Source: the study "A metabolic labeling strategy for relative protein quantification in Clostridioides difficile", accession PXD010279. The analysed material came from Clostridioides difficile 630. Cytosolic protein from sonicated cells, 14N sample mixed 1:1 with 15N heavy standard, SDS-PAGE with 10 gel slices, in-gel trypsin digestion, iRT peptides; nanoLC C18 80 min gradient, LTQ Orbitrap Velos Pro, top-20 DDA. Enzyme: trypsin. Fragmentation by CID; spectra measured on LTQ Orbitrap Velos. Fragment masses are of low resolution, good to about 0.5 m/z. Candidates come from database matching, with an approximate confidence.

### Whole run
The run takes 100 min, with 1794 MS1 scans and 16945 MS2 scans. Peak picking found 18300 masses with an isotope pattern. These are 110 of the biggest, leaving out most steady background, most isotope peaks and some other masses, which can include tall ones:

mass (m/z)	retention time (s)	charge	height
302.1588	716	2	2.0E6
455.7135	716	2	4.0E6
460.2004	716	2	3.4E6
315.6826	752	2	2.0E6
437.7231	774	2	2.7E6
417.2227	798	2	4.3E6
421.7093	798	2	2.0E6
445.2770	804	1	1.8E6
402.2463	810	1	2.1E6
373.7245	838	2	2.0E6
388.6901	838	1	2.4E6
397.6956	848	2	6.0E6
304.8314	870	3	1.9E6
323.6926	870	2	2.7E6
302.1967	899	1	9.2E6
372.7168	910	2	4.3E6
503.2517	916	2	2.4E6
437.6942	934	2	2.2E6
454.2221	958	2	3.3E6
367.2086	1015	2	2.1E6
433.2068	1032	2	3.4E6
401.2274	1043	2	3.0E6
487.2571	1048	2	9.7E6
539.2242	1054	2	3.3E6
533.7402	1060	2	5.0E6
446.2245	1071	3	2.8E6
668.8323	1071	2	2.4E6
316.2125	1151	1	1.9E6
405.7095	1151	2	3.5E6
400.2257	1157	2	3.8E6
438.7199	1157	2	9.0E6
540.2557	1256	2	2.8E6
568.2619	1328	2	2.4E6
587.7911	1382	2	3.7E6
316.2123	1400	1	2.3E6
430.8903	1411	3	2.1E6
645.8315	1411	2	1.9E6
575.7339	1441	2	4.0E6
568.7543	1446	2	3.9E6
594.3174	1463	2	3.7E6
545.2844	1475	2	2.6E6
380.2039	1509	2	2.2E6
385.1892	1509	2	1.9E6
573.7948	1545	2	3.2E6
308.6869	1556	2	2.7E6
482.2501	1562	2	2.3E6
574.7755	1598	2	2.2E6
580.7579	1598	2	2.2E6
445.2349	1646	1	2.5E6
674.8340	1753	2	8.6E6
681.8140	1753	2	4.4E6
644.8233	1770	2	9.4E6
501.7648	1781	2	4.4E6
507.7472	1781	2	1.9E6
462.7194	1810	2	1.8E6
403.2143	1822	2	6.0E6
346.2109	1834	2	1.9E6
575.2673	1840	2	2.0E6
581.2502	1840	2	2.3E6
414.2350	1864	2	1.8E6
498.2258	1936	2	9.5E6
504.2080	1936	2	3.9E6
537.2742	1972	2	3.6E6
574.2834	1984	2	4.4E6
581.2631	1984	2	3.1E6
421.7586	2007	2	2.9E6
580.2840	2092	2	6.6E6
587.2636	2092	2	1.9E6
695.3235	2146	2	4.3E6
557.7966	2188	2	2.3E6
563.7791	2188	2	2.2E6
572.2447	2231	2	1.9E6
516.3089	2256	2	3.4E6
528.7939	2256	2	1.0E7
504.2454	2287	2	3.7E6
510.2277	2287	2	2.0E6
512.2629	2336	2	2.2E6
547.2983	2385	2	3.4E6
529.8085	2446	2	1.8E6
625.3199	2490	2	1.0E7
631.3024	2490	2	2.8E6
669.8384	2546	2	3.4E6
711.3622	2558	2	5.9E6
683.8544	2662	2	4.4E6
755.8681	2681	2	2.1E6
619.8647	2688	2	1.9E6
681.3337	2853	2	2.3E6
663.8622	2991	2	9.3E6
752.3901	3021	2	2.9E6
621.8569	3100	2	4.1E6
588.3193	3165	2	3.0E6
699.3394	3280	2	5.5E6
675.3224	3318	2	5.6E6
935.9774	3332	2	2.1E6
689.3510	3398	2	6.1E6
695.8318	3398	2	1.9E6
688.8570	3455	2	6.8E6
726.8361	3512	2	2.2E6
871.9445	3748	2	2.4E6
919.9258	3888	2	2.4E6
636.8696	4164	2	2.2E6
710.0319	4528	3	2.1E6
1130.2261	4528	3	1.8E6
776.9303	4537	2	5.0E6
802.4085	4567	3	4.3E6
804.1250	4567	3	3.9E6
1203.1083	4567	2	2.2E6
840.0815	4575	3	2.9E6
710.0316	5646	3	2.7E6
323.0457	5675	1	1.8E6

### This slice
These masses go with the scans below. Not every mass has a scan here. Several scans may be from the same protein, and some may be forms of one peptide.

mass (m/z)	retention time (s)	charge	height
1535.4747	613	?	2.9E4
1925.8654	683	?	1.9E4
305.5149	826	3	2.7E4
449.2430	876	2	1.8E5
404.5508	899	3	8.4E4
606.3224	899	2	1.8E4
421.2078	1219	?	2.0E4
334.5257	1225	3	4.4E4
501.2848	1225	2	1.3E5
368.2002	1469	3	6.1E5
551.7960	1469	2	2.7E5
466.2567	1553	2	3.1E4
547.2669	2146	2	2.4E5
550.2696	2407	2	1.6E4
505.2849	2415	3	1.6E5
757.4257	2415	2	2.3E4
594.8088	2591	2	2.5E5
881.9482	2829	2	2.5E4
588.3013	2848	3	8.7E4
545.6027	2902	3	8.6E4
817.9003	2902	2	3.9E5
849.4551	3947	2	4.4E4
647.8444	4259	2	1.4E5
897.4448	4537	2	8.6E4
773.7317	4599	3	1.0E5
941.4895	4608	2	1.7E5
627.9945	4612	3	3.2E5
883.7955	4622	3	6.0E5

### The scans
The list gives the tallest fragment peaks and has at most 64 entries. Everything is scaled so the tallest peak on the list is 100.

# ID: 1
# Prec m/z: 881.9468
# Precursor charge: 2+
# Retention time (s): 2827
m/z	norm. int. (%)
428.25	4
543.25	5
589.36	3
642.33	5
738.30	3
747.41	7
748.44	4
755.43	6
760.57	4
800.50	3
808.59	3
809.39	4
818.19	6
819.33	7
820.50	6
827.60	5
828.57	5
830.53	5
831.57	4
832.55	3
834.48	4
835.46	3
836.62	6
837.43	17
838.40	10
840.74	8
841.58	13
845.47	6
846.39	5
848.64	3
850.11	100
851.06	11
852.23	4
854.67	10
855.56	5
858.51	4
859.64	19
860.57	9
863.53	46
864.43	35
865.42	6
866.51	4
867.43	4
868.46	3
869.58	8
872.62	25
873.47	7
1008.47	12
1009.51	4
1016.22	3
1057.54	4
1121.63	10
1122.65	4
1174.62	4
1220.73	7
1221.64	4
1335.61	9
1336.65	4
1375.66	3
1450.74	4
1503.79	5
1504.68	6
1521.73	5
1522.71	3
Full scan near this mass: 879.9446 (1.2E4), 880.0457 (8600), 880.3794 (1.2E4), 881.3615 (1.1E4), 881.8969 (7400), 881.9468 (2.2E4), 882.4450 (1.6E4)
Peptide candidates:
* KLADDVLNM(+15.99)GTAEEIK (secure, 99%)
Assigned peaks: 589.36 y5 | 747.41 y7 +GT | 1008.47 y9 +NM(+15.99) | 1121.63 y10 +L | 1220.73 y11 +V | 1335.61 y12 +D | 1450.74 y13 +D | 1521.73 y14 +A | 428.25 b4 | 543.25 b5 +D | 642.33 b6 +V | 755.43 b7 +L | 869.58 b8 +N | 1174.62 b11 +M(+15.99)GT | 1504.68 y14-17 | 738.30 b7-17 | 841.58 a8 | 872.62 prec-18^2 | 748.44 y7 iso1 | 1009.51 y9 iso1 | 1122.65 y10 iso1 | 1221.64 y11 iso1 | 1336.65 y12 iso1 | 1522.71 y14 iso1

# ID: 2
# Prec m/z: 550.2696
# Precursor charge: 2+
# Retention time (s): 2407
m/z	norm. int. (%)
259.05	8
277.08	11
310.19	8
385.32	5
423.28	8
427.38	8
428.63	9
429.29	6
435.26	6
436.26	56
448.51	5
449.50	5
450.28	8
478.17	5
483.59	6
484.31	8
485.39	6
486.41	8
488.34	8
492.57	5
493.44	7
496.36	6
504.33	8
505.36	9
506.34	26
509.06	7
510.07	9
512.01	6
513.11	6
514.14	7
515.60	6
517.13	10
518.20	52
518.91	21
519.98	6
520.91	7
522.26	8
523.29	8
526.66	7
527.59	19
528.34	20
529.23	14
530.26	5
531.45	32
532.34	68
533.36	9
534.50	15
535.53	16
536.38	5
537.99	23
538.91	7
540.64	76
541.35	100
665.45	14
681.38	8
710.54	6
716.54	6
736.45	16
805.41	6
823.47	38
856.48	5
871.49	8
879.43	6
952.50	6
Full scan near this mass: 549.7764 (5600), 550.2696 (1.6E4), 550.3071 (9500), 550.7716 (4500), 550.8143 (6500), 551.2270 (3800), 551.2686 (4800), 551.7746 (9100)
Peptide candidates:
* M(+15.99)ESAIELYK (secure, 99%)
Assigned peaks: 310.19 y2 +YK | 423.28 y3 +L | 665.45 y5 +IE | 736.45 y6 +A | 823.47 y7 +S | 952.50 y8 +E | 277.08 b2 +M(+15.99)E | 435.26 b4 +SA | 805.41 y7-18 | 259.05 b2-18 | 541.35 prec-18^2

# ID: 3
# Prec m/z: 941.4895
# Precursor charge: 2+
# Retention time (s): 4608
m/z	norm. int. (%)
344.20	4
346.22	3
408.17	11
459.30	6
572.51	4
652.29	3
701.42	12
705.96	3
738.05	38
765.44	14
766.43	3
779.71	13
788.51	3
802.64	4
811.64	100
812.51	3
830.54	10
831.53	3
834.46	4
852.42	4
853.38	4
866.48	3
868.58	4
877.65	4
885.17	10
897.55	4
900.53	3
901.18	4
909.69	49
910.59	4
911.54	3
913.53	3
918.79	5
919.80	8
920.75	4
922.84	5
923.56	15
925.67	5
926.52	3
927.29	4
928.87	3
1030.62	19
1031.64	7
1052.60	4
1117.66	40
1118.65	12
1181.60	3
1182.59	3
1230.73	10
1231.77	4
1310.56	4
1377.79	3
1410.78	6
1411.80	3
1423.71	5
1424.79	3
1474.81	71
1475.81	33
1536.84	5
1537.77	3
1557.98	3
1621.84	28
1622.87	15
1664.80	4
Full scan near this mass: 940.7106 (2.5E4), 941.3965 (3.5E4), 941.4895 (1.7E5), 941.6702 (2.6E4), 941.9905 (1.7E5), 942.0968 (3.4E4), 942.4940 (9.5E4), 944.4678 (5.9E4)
Peptide candidates:
* IM(+15.99)FPM(+15.99)ISSLEELLQAK (secure, 99%)
Assigned peaks: 346.22 y3 +QAK | 459.30 y4 +L | 572.51 y5 +L | 701.42 y6 +E | 830.54 y7 +E | 1030.62 y9 +SL | 1117.66 y10 +S | 1230.73 y11 +I | 1377.79 y12 +M(+15.99) | 1474.81 y13 +P | 738.05 y13^2 | 1621.84 y14 +F | 811.64 y14^2 | 885.17 y15^2 +M(+15.99) | 408.17 b3 +IM(+15.99)F | 652.29 b5 +PM(+15.99) | 765.44 b6 +I | 852.42 b7 +S | 1052.60 b9 +SL | 1181.60 b10 +E | 1310.56 b11 +E | 1423.71 b12 +L | 1536.84 b13 +L | 1664.80 b14 +Q | 925.67 y8-18 | 834.46 b7-18 | 766.43 b6 iso1 | 831.53 y7 iso1 | 1031.64 y9 iso1 | 1118.65 y10 iso1 | 1182.59 b10 iso1 | 1231.77 y11 iso1 | 1424.79 b12 iso1 | 1475.81 y13 iso1 | 1537.77 b13 iso1 | 1622.87 y14 iso1

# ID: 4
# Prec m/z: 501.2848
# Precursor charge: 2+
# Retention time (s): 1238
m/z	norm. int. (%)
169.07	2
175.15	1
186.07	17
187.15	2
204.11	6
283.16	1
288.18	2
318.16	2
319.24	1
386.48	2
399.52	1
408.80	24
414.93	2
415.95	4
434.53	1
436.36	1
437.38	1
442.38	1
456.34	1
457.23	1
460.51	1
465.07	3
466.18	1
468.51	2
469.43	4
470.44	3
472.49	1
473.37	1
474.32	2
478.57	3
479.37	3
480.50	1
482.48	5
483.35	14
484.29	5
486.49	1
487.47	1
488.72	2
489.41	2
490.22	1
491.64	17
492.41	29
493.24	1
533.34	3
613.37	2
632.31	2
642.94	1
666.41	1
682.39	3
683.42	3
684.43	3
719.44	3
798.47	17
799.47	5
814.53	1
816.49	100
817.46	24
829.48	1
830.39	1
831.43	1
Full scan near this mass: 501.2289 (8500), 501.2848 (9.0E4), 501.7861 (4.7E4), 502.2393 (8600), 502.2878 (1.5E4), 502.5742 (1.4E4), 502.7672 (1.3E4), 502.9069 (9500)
Peptide candidates:
* GKPSVTLDGK (secure, 99%)
Assigned peaks: 204.11 y2 +GK | 533.34 y5 +TLD | 632.31 y6 +V | 719.44 y7 +S | 816.49 y8 +P | 408.80 y8^2 | 186.07 b2 +GK | 469.43 b5 +PSV | 683.42 b7 +TL | 798.47 b8 +D | 492.41 prec-18^2 | 817.46 y8 iso1

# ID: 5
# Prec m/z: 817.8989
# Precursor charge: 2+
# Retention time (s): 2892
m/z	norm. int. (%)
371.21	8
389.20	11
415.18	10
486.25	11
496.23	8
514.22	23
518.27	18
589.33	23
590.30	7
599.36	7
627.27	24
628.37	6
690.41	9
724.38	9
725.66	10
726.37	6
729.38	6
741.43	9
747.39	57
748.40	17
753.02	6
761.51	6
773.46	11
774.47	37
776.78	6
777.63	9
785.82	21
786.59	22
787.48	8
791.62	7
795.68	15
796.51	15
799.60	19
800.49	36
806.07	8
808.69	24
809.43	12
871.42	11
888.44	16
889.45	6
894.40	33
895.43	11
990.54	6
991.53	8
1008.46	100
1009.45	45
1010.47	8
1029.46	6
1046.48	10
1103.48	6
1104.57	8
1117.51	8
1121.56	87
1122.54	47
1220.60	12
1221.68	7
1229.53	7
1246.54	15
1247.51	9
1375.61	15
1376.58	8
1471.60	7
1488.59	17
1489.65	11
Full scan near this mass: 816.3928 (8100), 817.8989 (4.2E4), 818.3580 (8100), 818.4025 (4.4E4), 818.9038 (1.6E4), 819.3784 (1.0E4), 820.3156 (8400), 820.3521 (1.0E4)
Relative to scan 1, this peptide measures about 128.10 Da lighter. Shared peaks include scan 1's y5, y7, y9, y10 and y11. Moved by the same mass: scan 1's b5 to 415.18 (b4 here), b6 to 514.22 (b5 here), b7 to 627.27 (b6 here), b8 to 741.43 (b7 here), b11 to 1046.48 (b10 here).
Peptide candidates:
* LADDVLNM(+15.99)GTAEEIK (secure, 99%)
Assigned peaks: 389.20 y3 +EIK | 518.27 y4 +E | 589.33 y5 +A | 690.41 y6 +T | 747.39 y7 +G | 894.40 y8 +M(+15.99) | 1008.46 y9 +N | 1121.56 y10 +L | 1220.60 y11 +V | 761.51 y14^2 +ADD | 415.18 b4 | 514.22 b5 +V | 627.27 b6 +L | 741.43 b7 +N | 888.44 b8 +M(+15.99) | 1046.48 b10 +GT | 1117.51 b11 +A | 1246.54 b12 +E | 1375.61 b13 +E | 1488.59 b14 +I | 371.21 y3-18 | 729.38 y7-18 | 990.54 y9-18 | 1103.48 y10-18 | 1104.57 y10-17 | 496.23 b5-18 | 724.38 b7-17 | 871.42 b8-17 | 1029.46 b10-17 | 1229.53 b12-17 | 1471.60 b14-17 | 486.25 a5 | 599.36 a6 | 808.69 prec-18^2 | 590.30 y5 iso1 | 628.37 b6 iso1 | 748.40 y7 iso1 | 889.45 b8 iso1 | 895.43 y8 iso1 | 1009.45 y9 iso1 | 1122.54 y10 iso1 | 1221.68 y11 iso1 | 1247.51 b12 iso1 | 1376.58 b13 iso1 | 1489.65 b14 iso1

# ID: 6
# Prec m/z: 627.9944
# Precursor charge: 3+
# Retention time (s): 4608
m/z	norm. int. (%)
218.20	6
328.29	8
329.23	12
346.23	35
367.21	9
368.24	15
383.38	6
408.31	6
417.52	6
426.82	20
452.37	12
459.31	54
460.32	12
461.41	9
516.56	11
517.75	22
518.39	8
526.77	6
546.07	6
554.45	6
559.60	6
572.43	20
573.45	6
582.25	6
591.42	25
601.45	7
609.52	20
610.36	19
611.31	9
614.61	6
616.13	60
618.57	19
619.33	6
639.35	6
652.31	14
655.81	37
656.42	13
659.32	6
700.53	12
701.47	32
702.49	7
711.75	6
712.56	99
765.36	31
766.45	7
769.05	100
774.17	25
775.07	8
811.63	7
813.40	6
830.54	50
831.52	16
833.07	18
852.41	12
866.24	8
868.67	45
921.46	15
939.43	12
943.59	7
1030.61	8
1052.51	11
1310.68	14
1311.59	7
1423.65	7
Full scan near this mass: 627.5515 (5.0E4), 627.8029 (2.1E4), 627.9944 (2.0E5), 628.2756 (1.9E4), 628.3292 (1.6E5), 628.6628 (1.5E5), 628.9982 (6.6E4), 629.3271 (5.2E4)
The same neutral mass as scan 3, at another charge and at about the same time. Shared peaks include scan 3's b12, y3, y4, y5, y6, y7, y9 and y14^2.
Peptide candidates:
* IM(+15.99)FPM(+15.99)ISSLEELLQAK (secure, 99%)
Assigned peaks: 218.20 y2 +AK | 346.23 y3 +Q | 459.31 y4 +L | 572.43 y5 +L | 701.47 y6 +E | 830.54 y7 +E | 943.59 y8 +L | 1030.61 y9 +S | 559.60 y10^2 +S | 616.13 y11^2 +I | 811.63 y14^2 +FPM(+15.99) | 408.31 b3 +IM(+15.99)F | 652.31 b5 +PM(+15.99) | 765.36 b6 +I | 852.41 b7 +S | 426.82 b7^2 | 939.43 b8 +S | 1052.51 b9 +L | 526.77 b9^2 | 591.42 b10^2 +E | 1310.68 b11 +E | 655.81 b11^2 | 1423.65 b12 +L | 712.56 b12^2 | 769.05 b13^2 +L | 833.07 b14^2 +Q | 868.67 b15^2 +A | 328.29 y3-18 | 329.23 y3-17 | 554.45 y5-18 | 813.40 y7-17 | 921.46 b8-18 | 517.75 b9-18^2 | 582.25 b10-18^2 | 460.32 y4 iso1 | 573.45 y5 iso1 | 702.49 y6 iso1 | 766.45 b6 iso1 | 831.52 y7 iso1 | 1311.59 b11 iso1

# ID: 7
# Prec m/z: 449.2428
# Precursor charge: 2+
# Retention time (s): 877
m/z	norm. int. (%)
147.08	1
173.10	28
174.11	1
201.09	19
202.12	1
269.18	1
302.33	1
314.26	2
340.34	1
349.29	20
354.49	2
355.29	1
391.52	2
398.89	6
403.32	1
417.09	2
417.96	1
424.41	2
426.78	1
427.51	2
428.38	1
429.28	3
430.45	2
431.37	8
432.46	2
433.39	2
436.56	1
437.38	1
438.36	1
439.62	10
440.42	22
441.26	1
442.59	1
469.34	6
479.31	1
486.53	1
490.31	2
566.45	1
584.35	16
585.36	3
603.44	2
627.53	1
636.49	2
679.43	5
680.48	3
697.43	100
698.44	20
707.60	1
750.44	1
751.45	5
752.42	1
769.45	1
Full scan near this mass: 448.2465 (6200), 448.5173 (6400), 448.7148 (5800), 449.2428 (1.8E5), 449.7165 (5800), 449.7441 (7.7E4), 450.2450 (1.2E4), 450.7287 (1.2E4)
Peptide candidates:
* TVIDNAHK (secure, 99%)
Assigned peaks: 469.34 y4 | 584.35 y5 +D | 697.43 y6 +I | 349.29 y6^2 | 398.89 y7^2 +V | 201.09 b2 +TV | 429.28 b4 +ID | 751.45 b7 +NAH | 679.43 y6-18 | 173.10 a2 | 440.42 prec-18^2 | 585.36 y5 iso1 | 698.44 y6 iso1 | 752.42 b7 iso1

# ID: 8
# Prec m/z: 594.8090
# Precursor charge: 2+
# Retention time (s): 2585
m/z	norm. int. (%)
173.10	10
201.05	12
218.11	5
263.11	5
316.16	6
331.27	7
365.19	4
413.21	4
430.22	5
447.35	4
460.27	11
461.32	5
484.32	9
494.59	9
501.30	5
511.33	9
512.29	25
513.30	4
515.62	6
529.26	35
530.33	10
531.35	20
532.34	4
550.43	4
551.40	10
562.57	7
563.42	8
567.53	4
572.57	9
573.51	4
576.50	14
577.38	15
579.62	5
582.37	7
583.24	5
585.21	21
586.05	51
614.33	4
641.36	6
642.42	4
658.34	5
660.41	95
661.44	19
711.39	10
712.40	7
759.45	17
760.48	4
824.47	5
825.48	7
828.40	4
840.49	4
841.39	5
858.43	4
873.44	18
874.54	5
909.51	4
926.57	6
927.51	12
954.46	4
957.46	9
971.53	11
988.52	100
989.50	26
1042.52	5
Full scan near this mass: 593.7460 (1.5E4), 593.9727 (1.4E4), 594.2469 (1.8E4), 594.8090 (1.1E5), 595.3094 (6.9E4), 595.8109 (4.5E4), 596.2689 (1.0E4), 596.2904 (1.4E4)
Peptide candidates:
* SIDNVEAEIAK (secure, 99%)
Assigned peaks: 218.11 y2 +AK | 331.27 y3 +I | 460.27 y4 +E | 531.35 y5 +A | 660.41 y6 +E | 759.45 y7 +V | 873.44 y8 +N | 988.52 y9 +D | 551.40 y10^2 +I | 201.05 b2 +SI | 316.16 b3 +D | 430.22 b4 +N | 529.26 b5 +V | 658.34 b6 +E | 858.43 b8 +AE | 971.53 b9 +I | 1042.52 b10 +A | 413.21 b4-17 | 511.33 b5-18 | 512.29 b5-17 | 641.36 b6-17 | 711.39 b7-18 | 840.49 b8-18 | 841.39 b8-17 | 954.46 b9-17 | 173.10 a2 | 501.30 a5 | 586.05 prec-18^2 | 530.33 b5 iso1 | 532.34 y5 iso1 | 661.44 y6 iso1 | 760.48 y7 iso1 | 874.54 y8 iso1 | 989.50 y9 iso1

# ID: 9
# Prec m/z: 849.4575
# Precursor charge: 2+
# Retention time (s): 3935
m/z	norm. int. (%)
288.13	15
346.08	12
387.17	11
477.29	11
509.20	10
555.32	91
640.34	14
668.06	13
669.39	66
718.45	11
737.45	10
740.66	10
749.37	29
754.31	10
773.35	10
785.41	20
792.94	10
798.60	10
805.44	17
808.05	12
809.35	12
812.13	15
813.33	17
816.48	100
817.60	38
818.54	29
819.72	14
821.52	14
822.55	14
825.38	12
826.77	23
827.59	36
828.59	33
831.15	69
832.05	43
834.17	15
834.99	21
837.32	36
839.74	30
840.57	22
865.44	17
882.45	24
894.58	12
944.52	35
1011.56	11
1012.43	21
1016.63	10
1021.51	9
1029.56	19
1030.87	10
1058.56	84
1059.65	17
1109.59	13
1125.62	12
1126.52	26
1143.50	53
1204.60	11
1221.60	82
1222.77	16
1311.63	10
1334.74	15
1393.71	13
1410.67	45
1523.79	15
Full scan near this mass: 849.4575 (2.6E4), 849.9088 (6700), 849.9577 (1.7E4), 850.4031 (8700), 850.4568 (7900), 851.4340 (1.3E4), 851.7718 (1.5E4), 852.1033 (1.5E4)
Peptide candidates:
* ISYLYNQFNPAVLR (secure, 99%)
Assigned peaks: 288.13 y2 +LR | 387.17 y3 +V | 555.32 y5 +PA | 669.39 y6 +N | 816.48 y7 +F | 944.52 y8 +Q | 1058.56 y9 +N | 1221.60 y10 +Y | 1334.74 y11 +L | 668.06 y11^2 | 749.37 y12^2 +Y | 792.94 y13^2 +S | 477.29 b4 | 640.34 b5 +Y | 754.31 b6 +N | 882.45 b7 +Q | 1029.56 b8 +F | 1143.50 b9 +N | 1311.63 b11 +PA | 1410.67 b12 +V | 1523.79 b13 +L | 1204.60 y10-17 | 346.08 b3-18 | 737.45 b6-17 | 865.44 b7-17 | 1011.56 b8-18 | 1012.43 b8-17 | 1125.62 b9-18 | 1126.52 b9-17 | 1393.71 b12-17 | 817.60 y7 iso1 | 1059.65 y9 iso1 | 1222.77 y10 iso1

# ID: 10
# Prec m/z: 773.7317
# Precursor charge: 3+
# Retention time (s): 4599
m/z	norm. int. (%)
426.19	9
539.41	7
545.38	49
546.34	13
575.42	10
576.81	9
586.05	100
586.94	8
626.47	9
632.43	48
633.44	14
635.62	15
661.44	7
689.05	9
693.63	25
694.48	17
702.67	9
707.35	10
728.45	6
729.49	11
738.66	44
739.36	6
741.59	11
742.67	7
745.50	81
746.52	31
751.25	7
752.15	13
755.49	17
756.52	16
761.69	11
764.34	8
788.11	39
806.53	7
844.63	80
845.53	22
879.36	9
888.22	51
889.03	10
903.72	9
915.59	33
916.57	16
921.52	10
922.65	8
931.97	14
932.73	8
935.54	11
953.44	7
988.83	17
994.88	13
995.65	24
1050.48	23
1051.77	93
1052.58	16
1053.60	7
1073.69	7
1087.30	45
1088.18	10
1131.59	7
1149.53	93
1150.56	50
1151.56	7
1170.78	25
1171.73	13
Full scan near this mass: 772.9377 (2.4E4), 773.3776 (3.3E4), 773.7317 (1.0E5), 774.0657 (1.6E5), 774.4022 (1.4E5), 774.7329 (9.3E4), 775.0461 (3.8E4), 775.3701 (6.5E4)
Peptide candidates:
* DVEIGM(+15.99)M(+15.99)IEVPSAAVISDVLAK (secure, 99%)
Assigned peaks: 545.38 y5 | 632.43 y6 +S | 745.50 y7 +I | 915.59 y9 +AV | 1073.69 y11 +SA | 1170.78 y12 +P | 586.05 y12^2 | 635.62 y13^2 +V | 903.72 y17^2 | 931.97 y18^2 +G | 988.83 y19^2 +I | 661.44 b6 | 921.52 b8 +M(+15.99)I | 1050.48 b9 +E | 1149.53 b10 +V | 738.66 b14^2 | 788.11 b15^2 +V | 888.22 b17^2 +IS | 1051.77 b20^2 +DVL | 1087.30 b21^2 +A | 728.45 y7-17 | 1131.59 b10-18 | 729.49 b14-18^2 | 844.63 y8 or b16^2 | 546.34 y5 iso1 | 633.44 y6 iso1 | 746.52 y7 iso1 | 916.57 y9 iso1 | 922.65 b8 iso1 | 1150.56 b10 iso1 | 1171.73 y12 iso1

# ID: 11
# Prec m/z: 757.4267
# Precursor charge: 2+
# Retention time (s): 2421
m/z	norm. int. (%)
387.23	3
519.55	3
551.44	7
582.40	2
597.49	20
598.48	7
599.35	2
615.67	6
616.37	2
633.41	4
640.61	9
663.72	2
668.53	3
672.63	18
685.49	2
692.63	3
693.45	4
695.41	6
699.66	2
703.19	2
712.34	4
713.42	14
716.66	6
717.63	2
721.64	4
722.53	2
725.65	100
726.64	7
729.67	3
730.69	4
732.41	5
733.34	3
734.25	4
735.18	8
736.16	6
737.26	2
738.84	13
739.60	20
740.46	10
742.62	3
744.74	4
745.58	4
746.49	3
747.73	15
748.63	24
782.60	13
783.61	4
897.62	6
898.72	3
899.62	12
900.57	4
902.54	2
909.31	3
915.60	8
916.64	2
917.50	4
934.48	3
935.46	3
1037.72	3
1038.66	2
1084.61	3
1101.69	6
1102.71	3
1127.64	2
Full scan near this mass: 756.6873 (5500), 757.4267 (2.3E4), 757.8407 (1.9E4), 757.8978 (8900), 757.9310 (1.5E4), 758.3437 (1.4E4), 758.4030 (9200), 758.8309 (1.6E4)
Peptide candidates:
* AVLEGM(+15.99)DGKPIVIR (secure, 99%)
Assigned peaks: 597.49 y5 | 725.65 y6 +K | 782.60 y7 +G | 897.62 y8 +D | 1101.69 y10 +GM(+15.99) | 672.63 y12^2 +LE | 732.41 b7 | 917.50 b9 +GK | 1127.64 b11 +PI | 1084.61 y10-17 | 899.62 b9-18 | 748.63 prec-18^2 | 598.48 y5 iso1 | 726.64 y6 iso1 | 783.61 y7 iso1 | 898.72 y8 iso1 | 1102.71 y10 iso1

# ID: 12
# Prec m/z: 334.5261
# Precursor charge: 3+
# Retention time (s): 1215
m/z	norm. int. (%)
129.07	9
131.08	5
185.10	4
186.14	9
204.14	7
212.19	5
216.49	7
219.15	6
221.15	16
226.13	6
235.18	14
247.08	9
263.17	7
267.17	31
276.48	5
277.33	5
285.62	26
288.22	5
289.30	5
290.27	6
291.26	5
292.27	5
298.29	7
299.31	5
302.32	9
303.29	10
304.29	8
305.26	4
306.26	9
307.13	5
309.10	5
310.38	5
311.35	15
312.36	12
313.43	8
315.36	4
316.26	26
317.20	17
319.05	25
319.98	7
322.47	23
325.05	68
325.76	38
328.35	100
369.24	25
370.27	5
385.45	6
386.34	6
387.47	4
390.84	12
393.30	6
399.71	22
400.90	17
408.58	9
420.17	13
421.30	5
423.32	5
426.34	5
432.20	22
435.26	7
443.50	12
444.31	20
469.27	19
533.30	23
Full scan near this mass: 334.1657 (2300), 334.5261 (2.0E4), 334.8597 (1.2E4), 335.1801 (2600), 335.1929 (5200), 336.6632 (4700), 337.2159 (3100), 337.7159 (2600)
Same neutral mass as scan 4, in a different charge state and at about the same time. Recurring here: scan 4's b5, y2 and y5.
Peptide candidates:
* GKPSVTLDGK (secure, 99%)
Assigned peaks: 204.14 y2 +GK | 319.05 y3 +D | 432.20 y4 +L | 533.30 y5 +T | 267.17 y5^2 | 469.27 b5 | 235.18 b5^2 | 285.62 b6^2 +T | 129.07 y1-18 | 186.14 b2 or y2-18 | 399.71 b8^2 or y8-18^2 | 328.35 prec-18^3

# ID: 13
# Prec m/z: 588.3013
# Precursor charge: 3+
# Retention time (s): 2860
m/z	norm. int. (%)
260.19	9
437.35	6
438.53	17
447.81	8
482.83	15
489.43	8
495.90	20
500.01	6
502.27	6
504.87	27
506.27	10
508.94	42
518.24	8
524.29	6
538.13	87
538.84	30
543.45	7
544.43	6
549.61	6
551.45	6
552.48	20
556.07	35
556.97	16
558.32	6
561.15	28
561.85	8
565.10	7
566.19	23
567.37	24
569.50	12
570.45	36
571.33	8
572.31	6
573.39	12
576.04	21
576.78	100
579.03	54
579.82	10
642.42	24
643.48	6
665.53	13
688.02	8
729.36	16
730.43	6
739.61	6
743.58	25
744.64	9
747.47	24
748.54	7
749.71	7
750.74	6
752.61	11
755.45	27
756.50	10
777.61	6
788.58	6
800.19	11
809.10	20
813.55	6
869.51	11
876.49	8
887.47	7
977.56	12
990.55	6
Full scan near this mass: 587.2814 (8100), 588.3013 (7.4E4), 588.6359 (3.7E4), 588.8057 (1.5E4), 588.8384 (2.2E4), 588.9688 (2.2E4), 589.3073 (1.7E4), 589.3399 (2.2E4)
The same neutral mass as scan 1, at another charge. Shared peaks include that scan's b5, b6, b7, b8 and y7.
Peptide candidates:
* KLADDVLNM(+15.99)GTAEEIK (secure, 99%)
Assigned peaks: 260.19 y2 +IK | 518.24 y4 +EE | 747.47 y7 +GTA | 447.81 y8^2 +M(+15.99) | 504.87 y9^2 +N | 543.45 b5 | 642.42 b6 +V | 755.45 b7 +L | 869.51 b8 +N | 508.94 b9^2 +M(+15.99) | 688.02 b13^2 | 729.36 y7-18 | 876.49 y8-18 | 990.55 y9-18 | 495.90 y9-18^2 | 552.48 y10-18^2 | 579.03 b11-18^2 | 743.58 b14-18^2 | 800.19 b15-18^2 | 752.61 b14^2 or y14-18^2 | 809.10 b15^2 or y15-18^2 | 643.48 b6 iso1 | 748.54 y7 iso1 | 756.50 b7 iso1

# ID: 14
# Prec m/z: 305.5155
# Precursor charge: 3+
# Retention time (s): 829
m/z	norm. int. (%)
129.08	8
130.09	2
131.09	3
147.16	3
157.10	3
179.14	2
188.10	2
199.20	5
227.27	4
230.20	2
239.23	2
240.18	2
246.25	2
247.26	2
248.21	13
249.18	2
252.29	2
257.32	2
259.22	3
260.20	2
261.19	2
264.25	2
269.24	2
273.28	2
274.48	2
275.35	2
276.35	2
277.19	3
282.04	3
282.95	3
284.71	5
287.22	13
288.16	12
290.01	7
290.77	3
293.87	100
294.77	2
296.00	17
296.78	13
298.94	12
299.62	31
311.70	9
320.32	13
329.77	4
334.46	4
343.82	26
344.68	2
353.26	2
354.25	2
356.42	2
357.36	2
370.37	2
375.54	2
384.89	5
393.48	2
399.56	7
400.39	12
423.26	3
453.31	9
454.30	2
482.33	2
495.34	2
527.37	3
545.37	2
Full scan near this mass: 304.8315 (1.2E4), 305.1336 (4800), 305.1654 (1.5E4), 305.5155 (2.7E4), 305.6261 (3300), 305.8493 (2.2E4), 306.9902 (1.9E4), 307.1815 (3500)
Peptide candidates: not identified

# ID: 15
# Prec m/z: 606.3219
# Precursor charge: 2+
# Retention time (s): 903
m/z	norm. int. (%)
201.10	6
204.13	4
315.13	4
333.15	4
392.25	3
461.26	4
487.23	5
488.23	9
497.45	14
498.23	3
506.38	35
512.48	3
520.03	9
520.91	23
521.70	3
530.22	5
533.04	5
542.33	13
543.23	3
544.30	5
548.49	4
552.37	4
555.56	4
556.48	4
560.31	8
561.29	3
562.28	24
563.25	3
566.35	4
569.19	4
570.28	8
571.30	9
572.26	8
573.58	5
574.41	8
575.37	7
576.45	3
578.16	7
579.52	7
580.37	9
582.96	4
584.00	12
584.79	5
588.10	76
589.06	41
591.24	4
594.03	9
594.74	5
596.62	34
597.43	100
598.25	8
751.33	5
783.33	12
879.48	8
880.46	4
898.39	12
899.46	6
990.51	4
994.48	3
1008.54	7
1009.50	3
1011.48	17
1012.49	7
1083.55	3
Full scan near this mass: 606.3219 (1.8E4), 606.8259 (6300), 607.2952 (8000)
Relative to scan 7, the neutral mass is about 314.16 Da heavier. Shared peaks include that scan's b2 and b7. Moved by the same mass, divided by the ion's charge: that scan's y4 to 783.33 (y7 here), y5 to 898.39 (y8 here), y6 to 1011.48 (y9 here), y6^2 to 506.38 (y9^2 here).
Peptide candidates:
* TVIDNAHKEGK (secure, 99%)
Assigned peaks: 204.13 y2 +GK | 333.15 y3 +E | 461.26 y4 +K | 783.33 y7 +NAH | 392.25 y7^2 | 898.39 y8 +D | 1011.48 y9 +I | 506.38 y9^2 | 201.10 b2 +TV | 543.23 b5 +IDN | 751.33 b7 +AH | 879.48 b8 +K | 1008.54 b9 +E | 315.13 y3-18 | 580.37 y5-18 | 994.48 y9-17 | 497.45 y9-18^2 | 990.51 b9-18 | 597.43 prec-18^2 | 899.46 y8 iso1 | 1009.50 b9 iso1 | 1012.49 y9 iso1

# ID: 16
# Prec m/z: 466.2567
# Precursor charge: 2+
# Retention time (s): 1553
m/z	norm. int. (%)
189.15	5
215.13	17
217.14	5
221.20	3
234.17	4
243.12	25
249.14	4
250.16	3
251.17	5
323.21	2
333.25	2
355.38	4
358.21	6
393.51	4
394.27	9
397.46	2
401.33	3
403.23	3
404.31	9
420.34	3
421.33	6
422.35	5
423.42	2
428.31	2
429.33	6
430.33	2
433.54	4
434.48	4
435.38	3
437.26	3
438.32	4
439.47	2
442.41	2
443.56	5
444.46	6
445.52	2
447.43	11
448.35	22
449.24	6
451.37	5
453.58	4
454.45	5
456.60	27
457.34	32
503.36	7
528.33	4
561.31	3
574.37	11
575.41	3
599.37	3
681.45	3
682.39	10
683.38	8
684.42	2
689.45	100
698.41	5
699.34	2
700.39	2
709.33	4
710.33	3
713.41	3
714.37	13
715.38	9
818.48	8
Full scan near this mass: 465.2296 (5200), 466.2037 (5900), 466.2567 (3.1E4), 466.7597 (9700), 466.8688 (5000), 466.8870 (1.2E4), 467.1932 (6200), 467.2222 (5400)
Peptide candidates:
* LEDAVAVSK (secure, 99%)
Assigned peaks: 234.17 y2 +SK | 333.25 y3 +V | 404.31 y4 +A | 503.36 y5 +V | 574.37 y6 +A | 689.45 y7 +D | 818.48 y8 +E | 243.12 b2 +LE | 358.21 b3 +D | 429.33 b4 +A | 528.33 b5 +V | 599.37 b6 +A | 698.41 b7 +V | 217.14 y2-17 | 215.13 a2 | 457.34 prec-18^2 | 430.33 b4 iso1 | 575.41 y6 iso1 | 699.34 b7 iso1

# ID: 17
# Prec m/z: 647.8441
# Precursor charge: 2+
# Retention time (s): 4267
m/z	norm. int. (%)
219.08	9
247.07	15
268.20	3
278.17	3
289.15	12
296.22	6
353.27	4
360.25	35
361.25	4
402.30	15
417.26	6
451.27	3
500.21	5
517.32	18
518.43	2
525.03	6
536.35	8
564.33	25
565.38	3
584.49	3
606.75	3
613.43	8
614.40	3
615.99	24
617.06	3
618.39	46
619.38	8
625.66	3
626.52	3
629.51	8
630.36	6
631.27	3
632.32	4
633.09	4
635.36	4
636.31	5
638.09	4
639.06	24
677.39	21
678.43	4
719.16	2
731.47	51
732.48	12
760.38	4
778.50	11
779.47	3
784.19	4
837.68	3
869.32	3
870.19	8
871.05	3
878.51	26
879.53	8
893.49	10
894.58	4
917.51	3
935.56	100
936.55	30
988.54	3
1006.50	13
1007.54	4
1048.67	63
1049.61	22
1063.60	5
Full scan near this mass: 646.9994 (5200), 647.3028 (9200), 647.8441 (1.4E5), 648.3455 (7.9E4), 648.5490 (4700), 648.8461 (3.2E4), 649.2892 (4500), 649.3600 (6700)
Peptide candidates:
* M(+15.99)VLGFLTDIGGR (secure, 99%)
Assigned peaks: 289.15 y3 +GGR | 402.30 y4 +I | 517.32 y5 +D | 618.39 y6 +T | 731.47 y7 +L | 878.51 y8 +F | 935.56 y9 +G | 1048.67 y10 +L | 525.03 y10^2 | 247.07 b2 +M(+15.99)V | 360.25 b3 +L | 417.26 b4 +G | 564.33 b5 +F | 677.39 b6 +L | 778.50 b7 +T | 893.49 b8 +D | 1006.50 b9 +I | 1063.60 b10 +G | 500.21 y5-17 | 917.51 y9-18 | 760.38 b7-18 | 988.54 b9-18 | 219.08 a2 | 536.35 a5 | 639.06 prec-18^2 | 361.25 b3 iso1 | 518.43 y5 iso1 | 565.38 b5 iso1 | 619.38 y6 iso1 | 678.43 b6 iso1 | 732.48 y7 iso1 | 779.47 b7 iso1 | 879.53 y8 iso1 | 894.58 b8 iso1 | 936.55 y9 iso1 | 1007.54 b9 iso1 | 1049.61 y10 iso1

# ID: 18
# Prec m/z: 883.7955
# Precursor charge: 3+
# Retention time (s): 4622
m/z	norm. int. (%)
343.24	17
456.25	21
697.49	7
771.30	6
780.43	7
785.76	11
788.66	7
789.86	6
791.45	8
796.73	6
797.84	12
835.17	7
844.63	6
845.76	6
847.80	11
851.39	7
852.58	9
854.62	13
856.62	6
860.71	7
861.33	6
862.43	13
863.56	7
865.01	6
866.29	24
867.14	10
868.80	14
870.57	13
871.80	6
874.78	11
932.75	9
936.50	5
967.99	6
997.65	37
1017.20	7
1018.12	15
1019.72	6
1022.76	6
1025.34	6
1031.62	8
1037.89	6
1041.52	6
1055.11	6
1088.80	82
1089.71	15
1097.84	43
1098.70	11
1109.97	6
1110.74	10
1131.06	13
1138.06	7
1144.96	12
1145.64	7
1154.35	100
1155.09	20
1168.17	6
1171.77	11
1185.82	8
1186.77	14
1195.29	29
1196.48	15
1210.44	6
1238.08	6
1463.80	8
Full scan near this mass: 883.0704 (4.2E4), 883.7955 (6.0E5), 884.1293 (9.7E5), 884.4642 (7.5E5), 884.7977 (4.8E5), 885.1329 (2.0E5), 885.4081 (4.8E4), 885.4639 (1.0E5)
Peptide candidates:
* M(+31.99)IPILLGMGLDEFSM(+15.99)SPISILPAR (outside chance, 20%)
* M(+15.99)IPILLGM(+31.99)GLDEFSMSPISILPAR (outside chance, 15%)
Too few site-determining ions to place the modification firmly.
Assigned peaks, taking the likeliest candidate: 343.24 y3 +PAR | 456.25 y4 +L | 1463.80 y13 | 874.78 y16^2 +GLD | 1186.77 b11 | 997.65 b18^2 | 1097.84 b20^2 +SI | 1154.35 b21^2 +L | 1238.08 b23^2 +PA | 936.50 y9-17 | 1088.80 b20-18^2

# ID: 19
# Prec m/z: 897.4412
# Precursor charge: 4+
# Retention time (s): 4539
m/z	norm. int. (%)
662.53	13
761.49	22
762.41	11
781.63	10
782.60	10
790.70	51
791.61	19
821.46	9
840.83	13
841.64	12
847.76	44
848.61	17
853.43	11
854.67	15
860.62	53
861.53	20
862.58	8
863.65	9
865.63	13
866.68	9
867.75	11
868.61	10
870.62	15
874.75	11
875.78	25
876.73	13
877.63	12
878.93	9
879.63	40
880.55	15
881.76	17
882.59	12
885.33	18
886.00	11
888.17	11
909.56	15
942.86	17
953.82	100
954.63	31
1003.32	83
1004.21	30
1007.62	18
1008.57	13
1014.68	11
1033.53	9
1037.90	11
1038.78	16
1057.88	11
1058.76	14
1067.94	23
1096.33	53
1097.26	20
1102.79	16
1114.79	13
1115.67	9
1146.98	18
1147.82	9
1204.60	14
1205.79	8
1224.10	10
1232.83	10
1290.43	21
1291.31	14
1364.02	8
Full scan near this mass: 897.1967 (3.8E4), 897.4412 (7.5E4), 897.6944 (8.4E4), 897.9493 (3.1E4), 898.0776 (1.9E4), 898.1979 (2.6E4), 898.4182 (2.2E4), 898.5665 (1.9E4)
Peptide candidates:
* VKDGDFVVFNGDTGEVIVN(+0.98)PDEETINKYTELK selected as M+1 (uncertain, 45%)
* VKDGDFVVFN(+0.98)GDTGEVIVNPDEETINKYTELK selected as M+1 (outside chance, 35%)
* VKDGDFVVFNGDTGEVIVNPDEETIN(+0.98)KYTELK selected as M+1 (outside chance, 10%)
Assigned peaks, taking the likeliest candidate: 781.63 y6 | 953.82 y16^2 | 1096.33 y19^2 +GEV | 1204.60 y21^2 +DT | 1290.43 y23^2 +NG | 1364.02 y24^2 +F | 662.53 b6 | 761.49 b7 +V | 860.62 b8 +V | 1007.62 b9 +F | 840.83 b16^2 | 790.70 y13^2 or b15^2 | 762.41 b7 iso1 | 861.53 b8 iso1

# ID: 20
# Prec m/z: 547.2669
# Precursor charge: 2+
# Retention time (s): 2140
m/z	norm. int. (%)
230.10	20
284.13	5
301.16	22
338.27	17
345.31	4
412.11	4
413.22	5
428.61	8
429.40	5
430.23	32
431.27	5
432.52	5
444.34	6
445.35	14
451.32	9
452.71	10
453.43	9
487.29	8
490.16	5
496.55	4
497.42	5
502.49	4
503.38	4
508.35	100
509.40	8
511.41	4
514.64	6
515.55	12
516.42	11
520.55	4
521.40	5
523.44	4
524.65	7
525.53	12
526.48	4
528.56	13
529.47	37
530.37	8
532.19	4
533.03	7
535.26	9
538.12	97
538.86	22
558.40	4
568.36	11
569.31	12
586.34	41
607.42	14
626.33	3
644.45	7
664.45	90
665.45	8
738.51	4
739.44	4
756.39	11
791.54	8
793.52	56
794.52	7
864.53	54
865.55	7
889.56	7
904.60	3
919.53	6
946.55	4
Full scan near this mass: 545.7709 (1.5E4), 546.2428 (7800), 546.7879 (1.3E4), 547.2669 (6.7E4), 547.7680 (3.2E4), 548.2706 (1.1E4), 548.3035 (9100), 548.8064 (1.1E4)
Peptide candidates:
* NDAEGVGLYR (secure, 99%)
Assigned peaks: 338.27 y2 +YR | 451.32 y3 +L | 508.35 y4 +G | 607.42 y5 +V | 664.45 y6 +G | 793.52 y7 +E | 864.53 y8 +A | 230.10 b2 +ND | 301.16 b3 +A | 430.23 b4 +E | 487.29 b5 +G | 586.34 b6 +V | 756.39 b8 +GL | 919.53 b9 +Y | 284.13 b3-17 | 413.22 b4-17 | 568.36 b6-18 | 569.31 b6-17 | 626.33 b7-17 | 739.44 b8-17 | 538.12 prec-18^2 | 431.27 b4 iso1 | 509.40 y4 iso1 | 665.45 y6 iso1 | 794.52 y7 iso1 | 865.55 y8 iso1

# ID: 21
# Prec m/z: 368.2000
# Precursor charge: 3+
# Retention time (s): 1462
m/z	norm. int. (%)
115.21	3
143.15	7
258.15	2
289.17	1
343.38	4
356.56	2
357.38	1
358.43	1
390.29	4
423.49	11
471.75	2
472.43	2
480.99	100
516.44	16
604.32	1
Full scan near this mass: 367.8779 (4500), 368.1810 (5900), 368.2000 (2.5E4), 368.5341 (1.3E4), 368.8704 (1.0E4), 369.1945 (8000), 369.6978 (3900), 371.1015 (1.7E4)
Peptide candidates:
* AADIKDVTNR (secure, 99%)
Assigned peaks: 289.17 y2 +NR | 390.29 y3 +T | 604.32 y5 +DV | 423.49 y7^2 +IK | 480.99 y8^2 +D | 516.44 y9^2 +A | 143.15 b2 +AA | 258.15 b3 +D | 471.75 y8-18^2 | 115.21 a2

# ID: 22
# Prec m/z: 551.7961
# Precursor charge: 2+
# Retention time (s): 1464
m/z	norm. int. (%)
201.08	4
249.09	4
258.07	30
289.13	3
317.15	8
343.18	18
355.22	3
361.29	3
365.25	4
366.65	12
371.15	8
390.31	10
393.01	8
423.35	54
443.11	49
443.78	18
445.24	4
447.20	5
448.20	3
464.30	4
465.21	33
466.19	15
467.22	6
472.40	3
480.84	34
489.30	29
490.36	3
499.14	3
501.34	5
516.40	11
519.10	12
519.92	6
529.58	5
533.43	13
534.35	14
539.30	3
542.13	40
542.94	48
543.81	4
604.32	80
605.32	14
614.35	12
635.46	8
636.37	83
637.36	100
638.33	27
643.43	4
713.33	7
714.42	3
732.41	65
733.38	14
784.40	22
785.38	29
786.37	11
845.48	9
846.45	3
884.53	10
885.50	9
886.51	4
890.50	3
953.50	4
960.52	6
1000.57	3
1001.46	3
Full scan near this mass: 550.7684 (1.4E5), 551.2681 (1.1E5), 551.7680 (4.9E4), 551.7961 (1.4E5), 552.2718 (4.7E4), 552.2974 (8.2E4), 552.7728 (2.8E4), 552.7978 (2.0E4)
The same neutral mass as scan 21, at another charge and at about the same time. The peaks in common include scan 21's b3, y2, y3, y5, y7^2, y8^2 and y9^2.
Peptide candidates:
* AADIKDVTNR (secure, 99%)
Assigned peaks: 289.13 y2 +NR | 390.31 y3 +T | 489.30 y4 +V | 604.32 y5 +D | 732.41 y6 +K | 366.65 y6^2 | 845.48 y7 +I | 423.35 y7^2 | 960.52 y8 +D | 480.84 y8^2 | 516.40 y9^2 +A | 258.07 b3 +AAD | 371.15 b4 +I | 614.35 b6 +KD | 713.33 b7 +V | 465.21 b9^2 +TN | 343.18 a4 | 542.94 prec-18^2 | 490.36 y4 iso1 | 605.32 y5 iso1 | 733.38 y6 iso1 | 846.45 y7 iso1

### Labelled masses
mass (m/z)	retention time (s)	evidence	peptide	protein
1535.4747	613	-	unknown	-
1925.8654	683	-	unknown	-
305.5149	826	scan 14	unknown	-
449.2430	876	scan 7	TVIDNAHK	ptsI
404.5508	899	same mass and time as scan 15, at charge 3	TVIDNAHKEGK	ptsI
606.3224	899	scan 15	TVIDNAHKEGK	ptsI
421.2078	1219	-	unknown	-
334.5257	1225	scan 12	GKPSVTLDGK	ptsI
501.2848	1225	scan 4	GKPSVTLDGK	ptsI
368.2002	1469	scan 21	AADIKDVTNR	ptsI
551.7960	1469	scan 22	AADIKDVTNR	ptsI
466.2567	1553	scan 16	LEDAVAVSK	ptsI
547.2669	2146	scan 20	NDAEGVGLYR	ptsI
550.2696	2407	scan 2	M(+15.99)ESAIELYK	Multiprotein-complex assembly TPR repeat-containing protein (Q185R2)
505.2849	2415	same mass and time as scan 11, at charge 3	AVLEGM(+15.99)DGKPIVIR	ptsI
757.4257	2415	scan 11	AVLEGM(+15.99)DGKPIVIR	ptsI
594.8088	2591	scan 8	SIDNVEAEIAK	ptsI
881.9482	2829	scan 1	KLADDVLNM(+15.99)GTAEEIK	ptsI
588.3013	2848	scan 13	KLADDVLNM(+15.99)GTAEEIK	ptsI
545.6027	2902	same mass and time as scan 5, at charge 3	LADDVLNM(+15.99)GTAEEIK	ptsI
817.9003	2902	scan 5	LADDVLNM(+15.99)GTAEEIK	ptsI
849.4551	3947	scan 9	ISYLYNQFNPAVLR	ptsI
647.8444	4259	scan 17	M(+15.99)VLGFLTDIGGR	ptsI
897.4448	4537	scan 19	VKDGDFVVFNGDTGEVIVN(+0.98)PDEETINKYTELK selected as M+1 (uncertain)	ptsI
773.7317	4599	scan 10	DVEIGM(+15.99)M(+15.99)IEVPSAAVISDVLAK	ptsI
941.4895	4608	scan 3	IM(+15.99)FPM(+15.99)ISSLEELLQAK	ptsI
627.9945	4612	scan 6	IM(+15.99)FPM(+15.99)ISSLEELLQAK	ptsI
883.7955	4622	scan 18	M(+31.99)IPILLGMGLDEFSM(+15.99)SPISILPAR (only a guess)	ptsI, if the peptide is right

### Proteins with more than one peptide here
- Scans 1, 3, 4, 5, 6, 7, 8, 9, 10, 11, 12, 13, 15, 16, 17, 19, 20, 21 and 22: 15 peptides of Phosphoenolpyruvate-protein phosphotransferase (ptsI, Q183J1). These scans cover residues 31-50, 126-135, 174-185, 211-242, 257-266, 286-295, 318-331, 387-402, 422-443, 469-482, 486-496 and 546-561 of its 570 residues. Scan 18 may belong here too.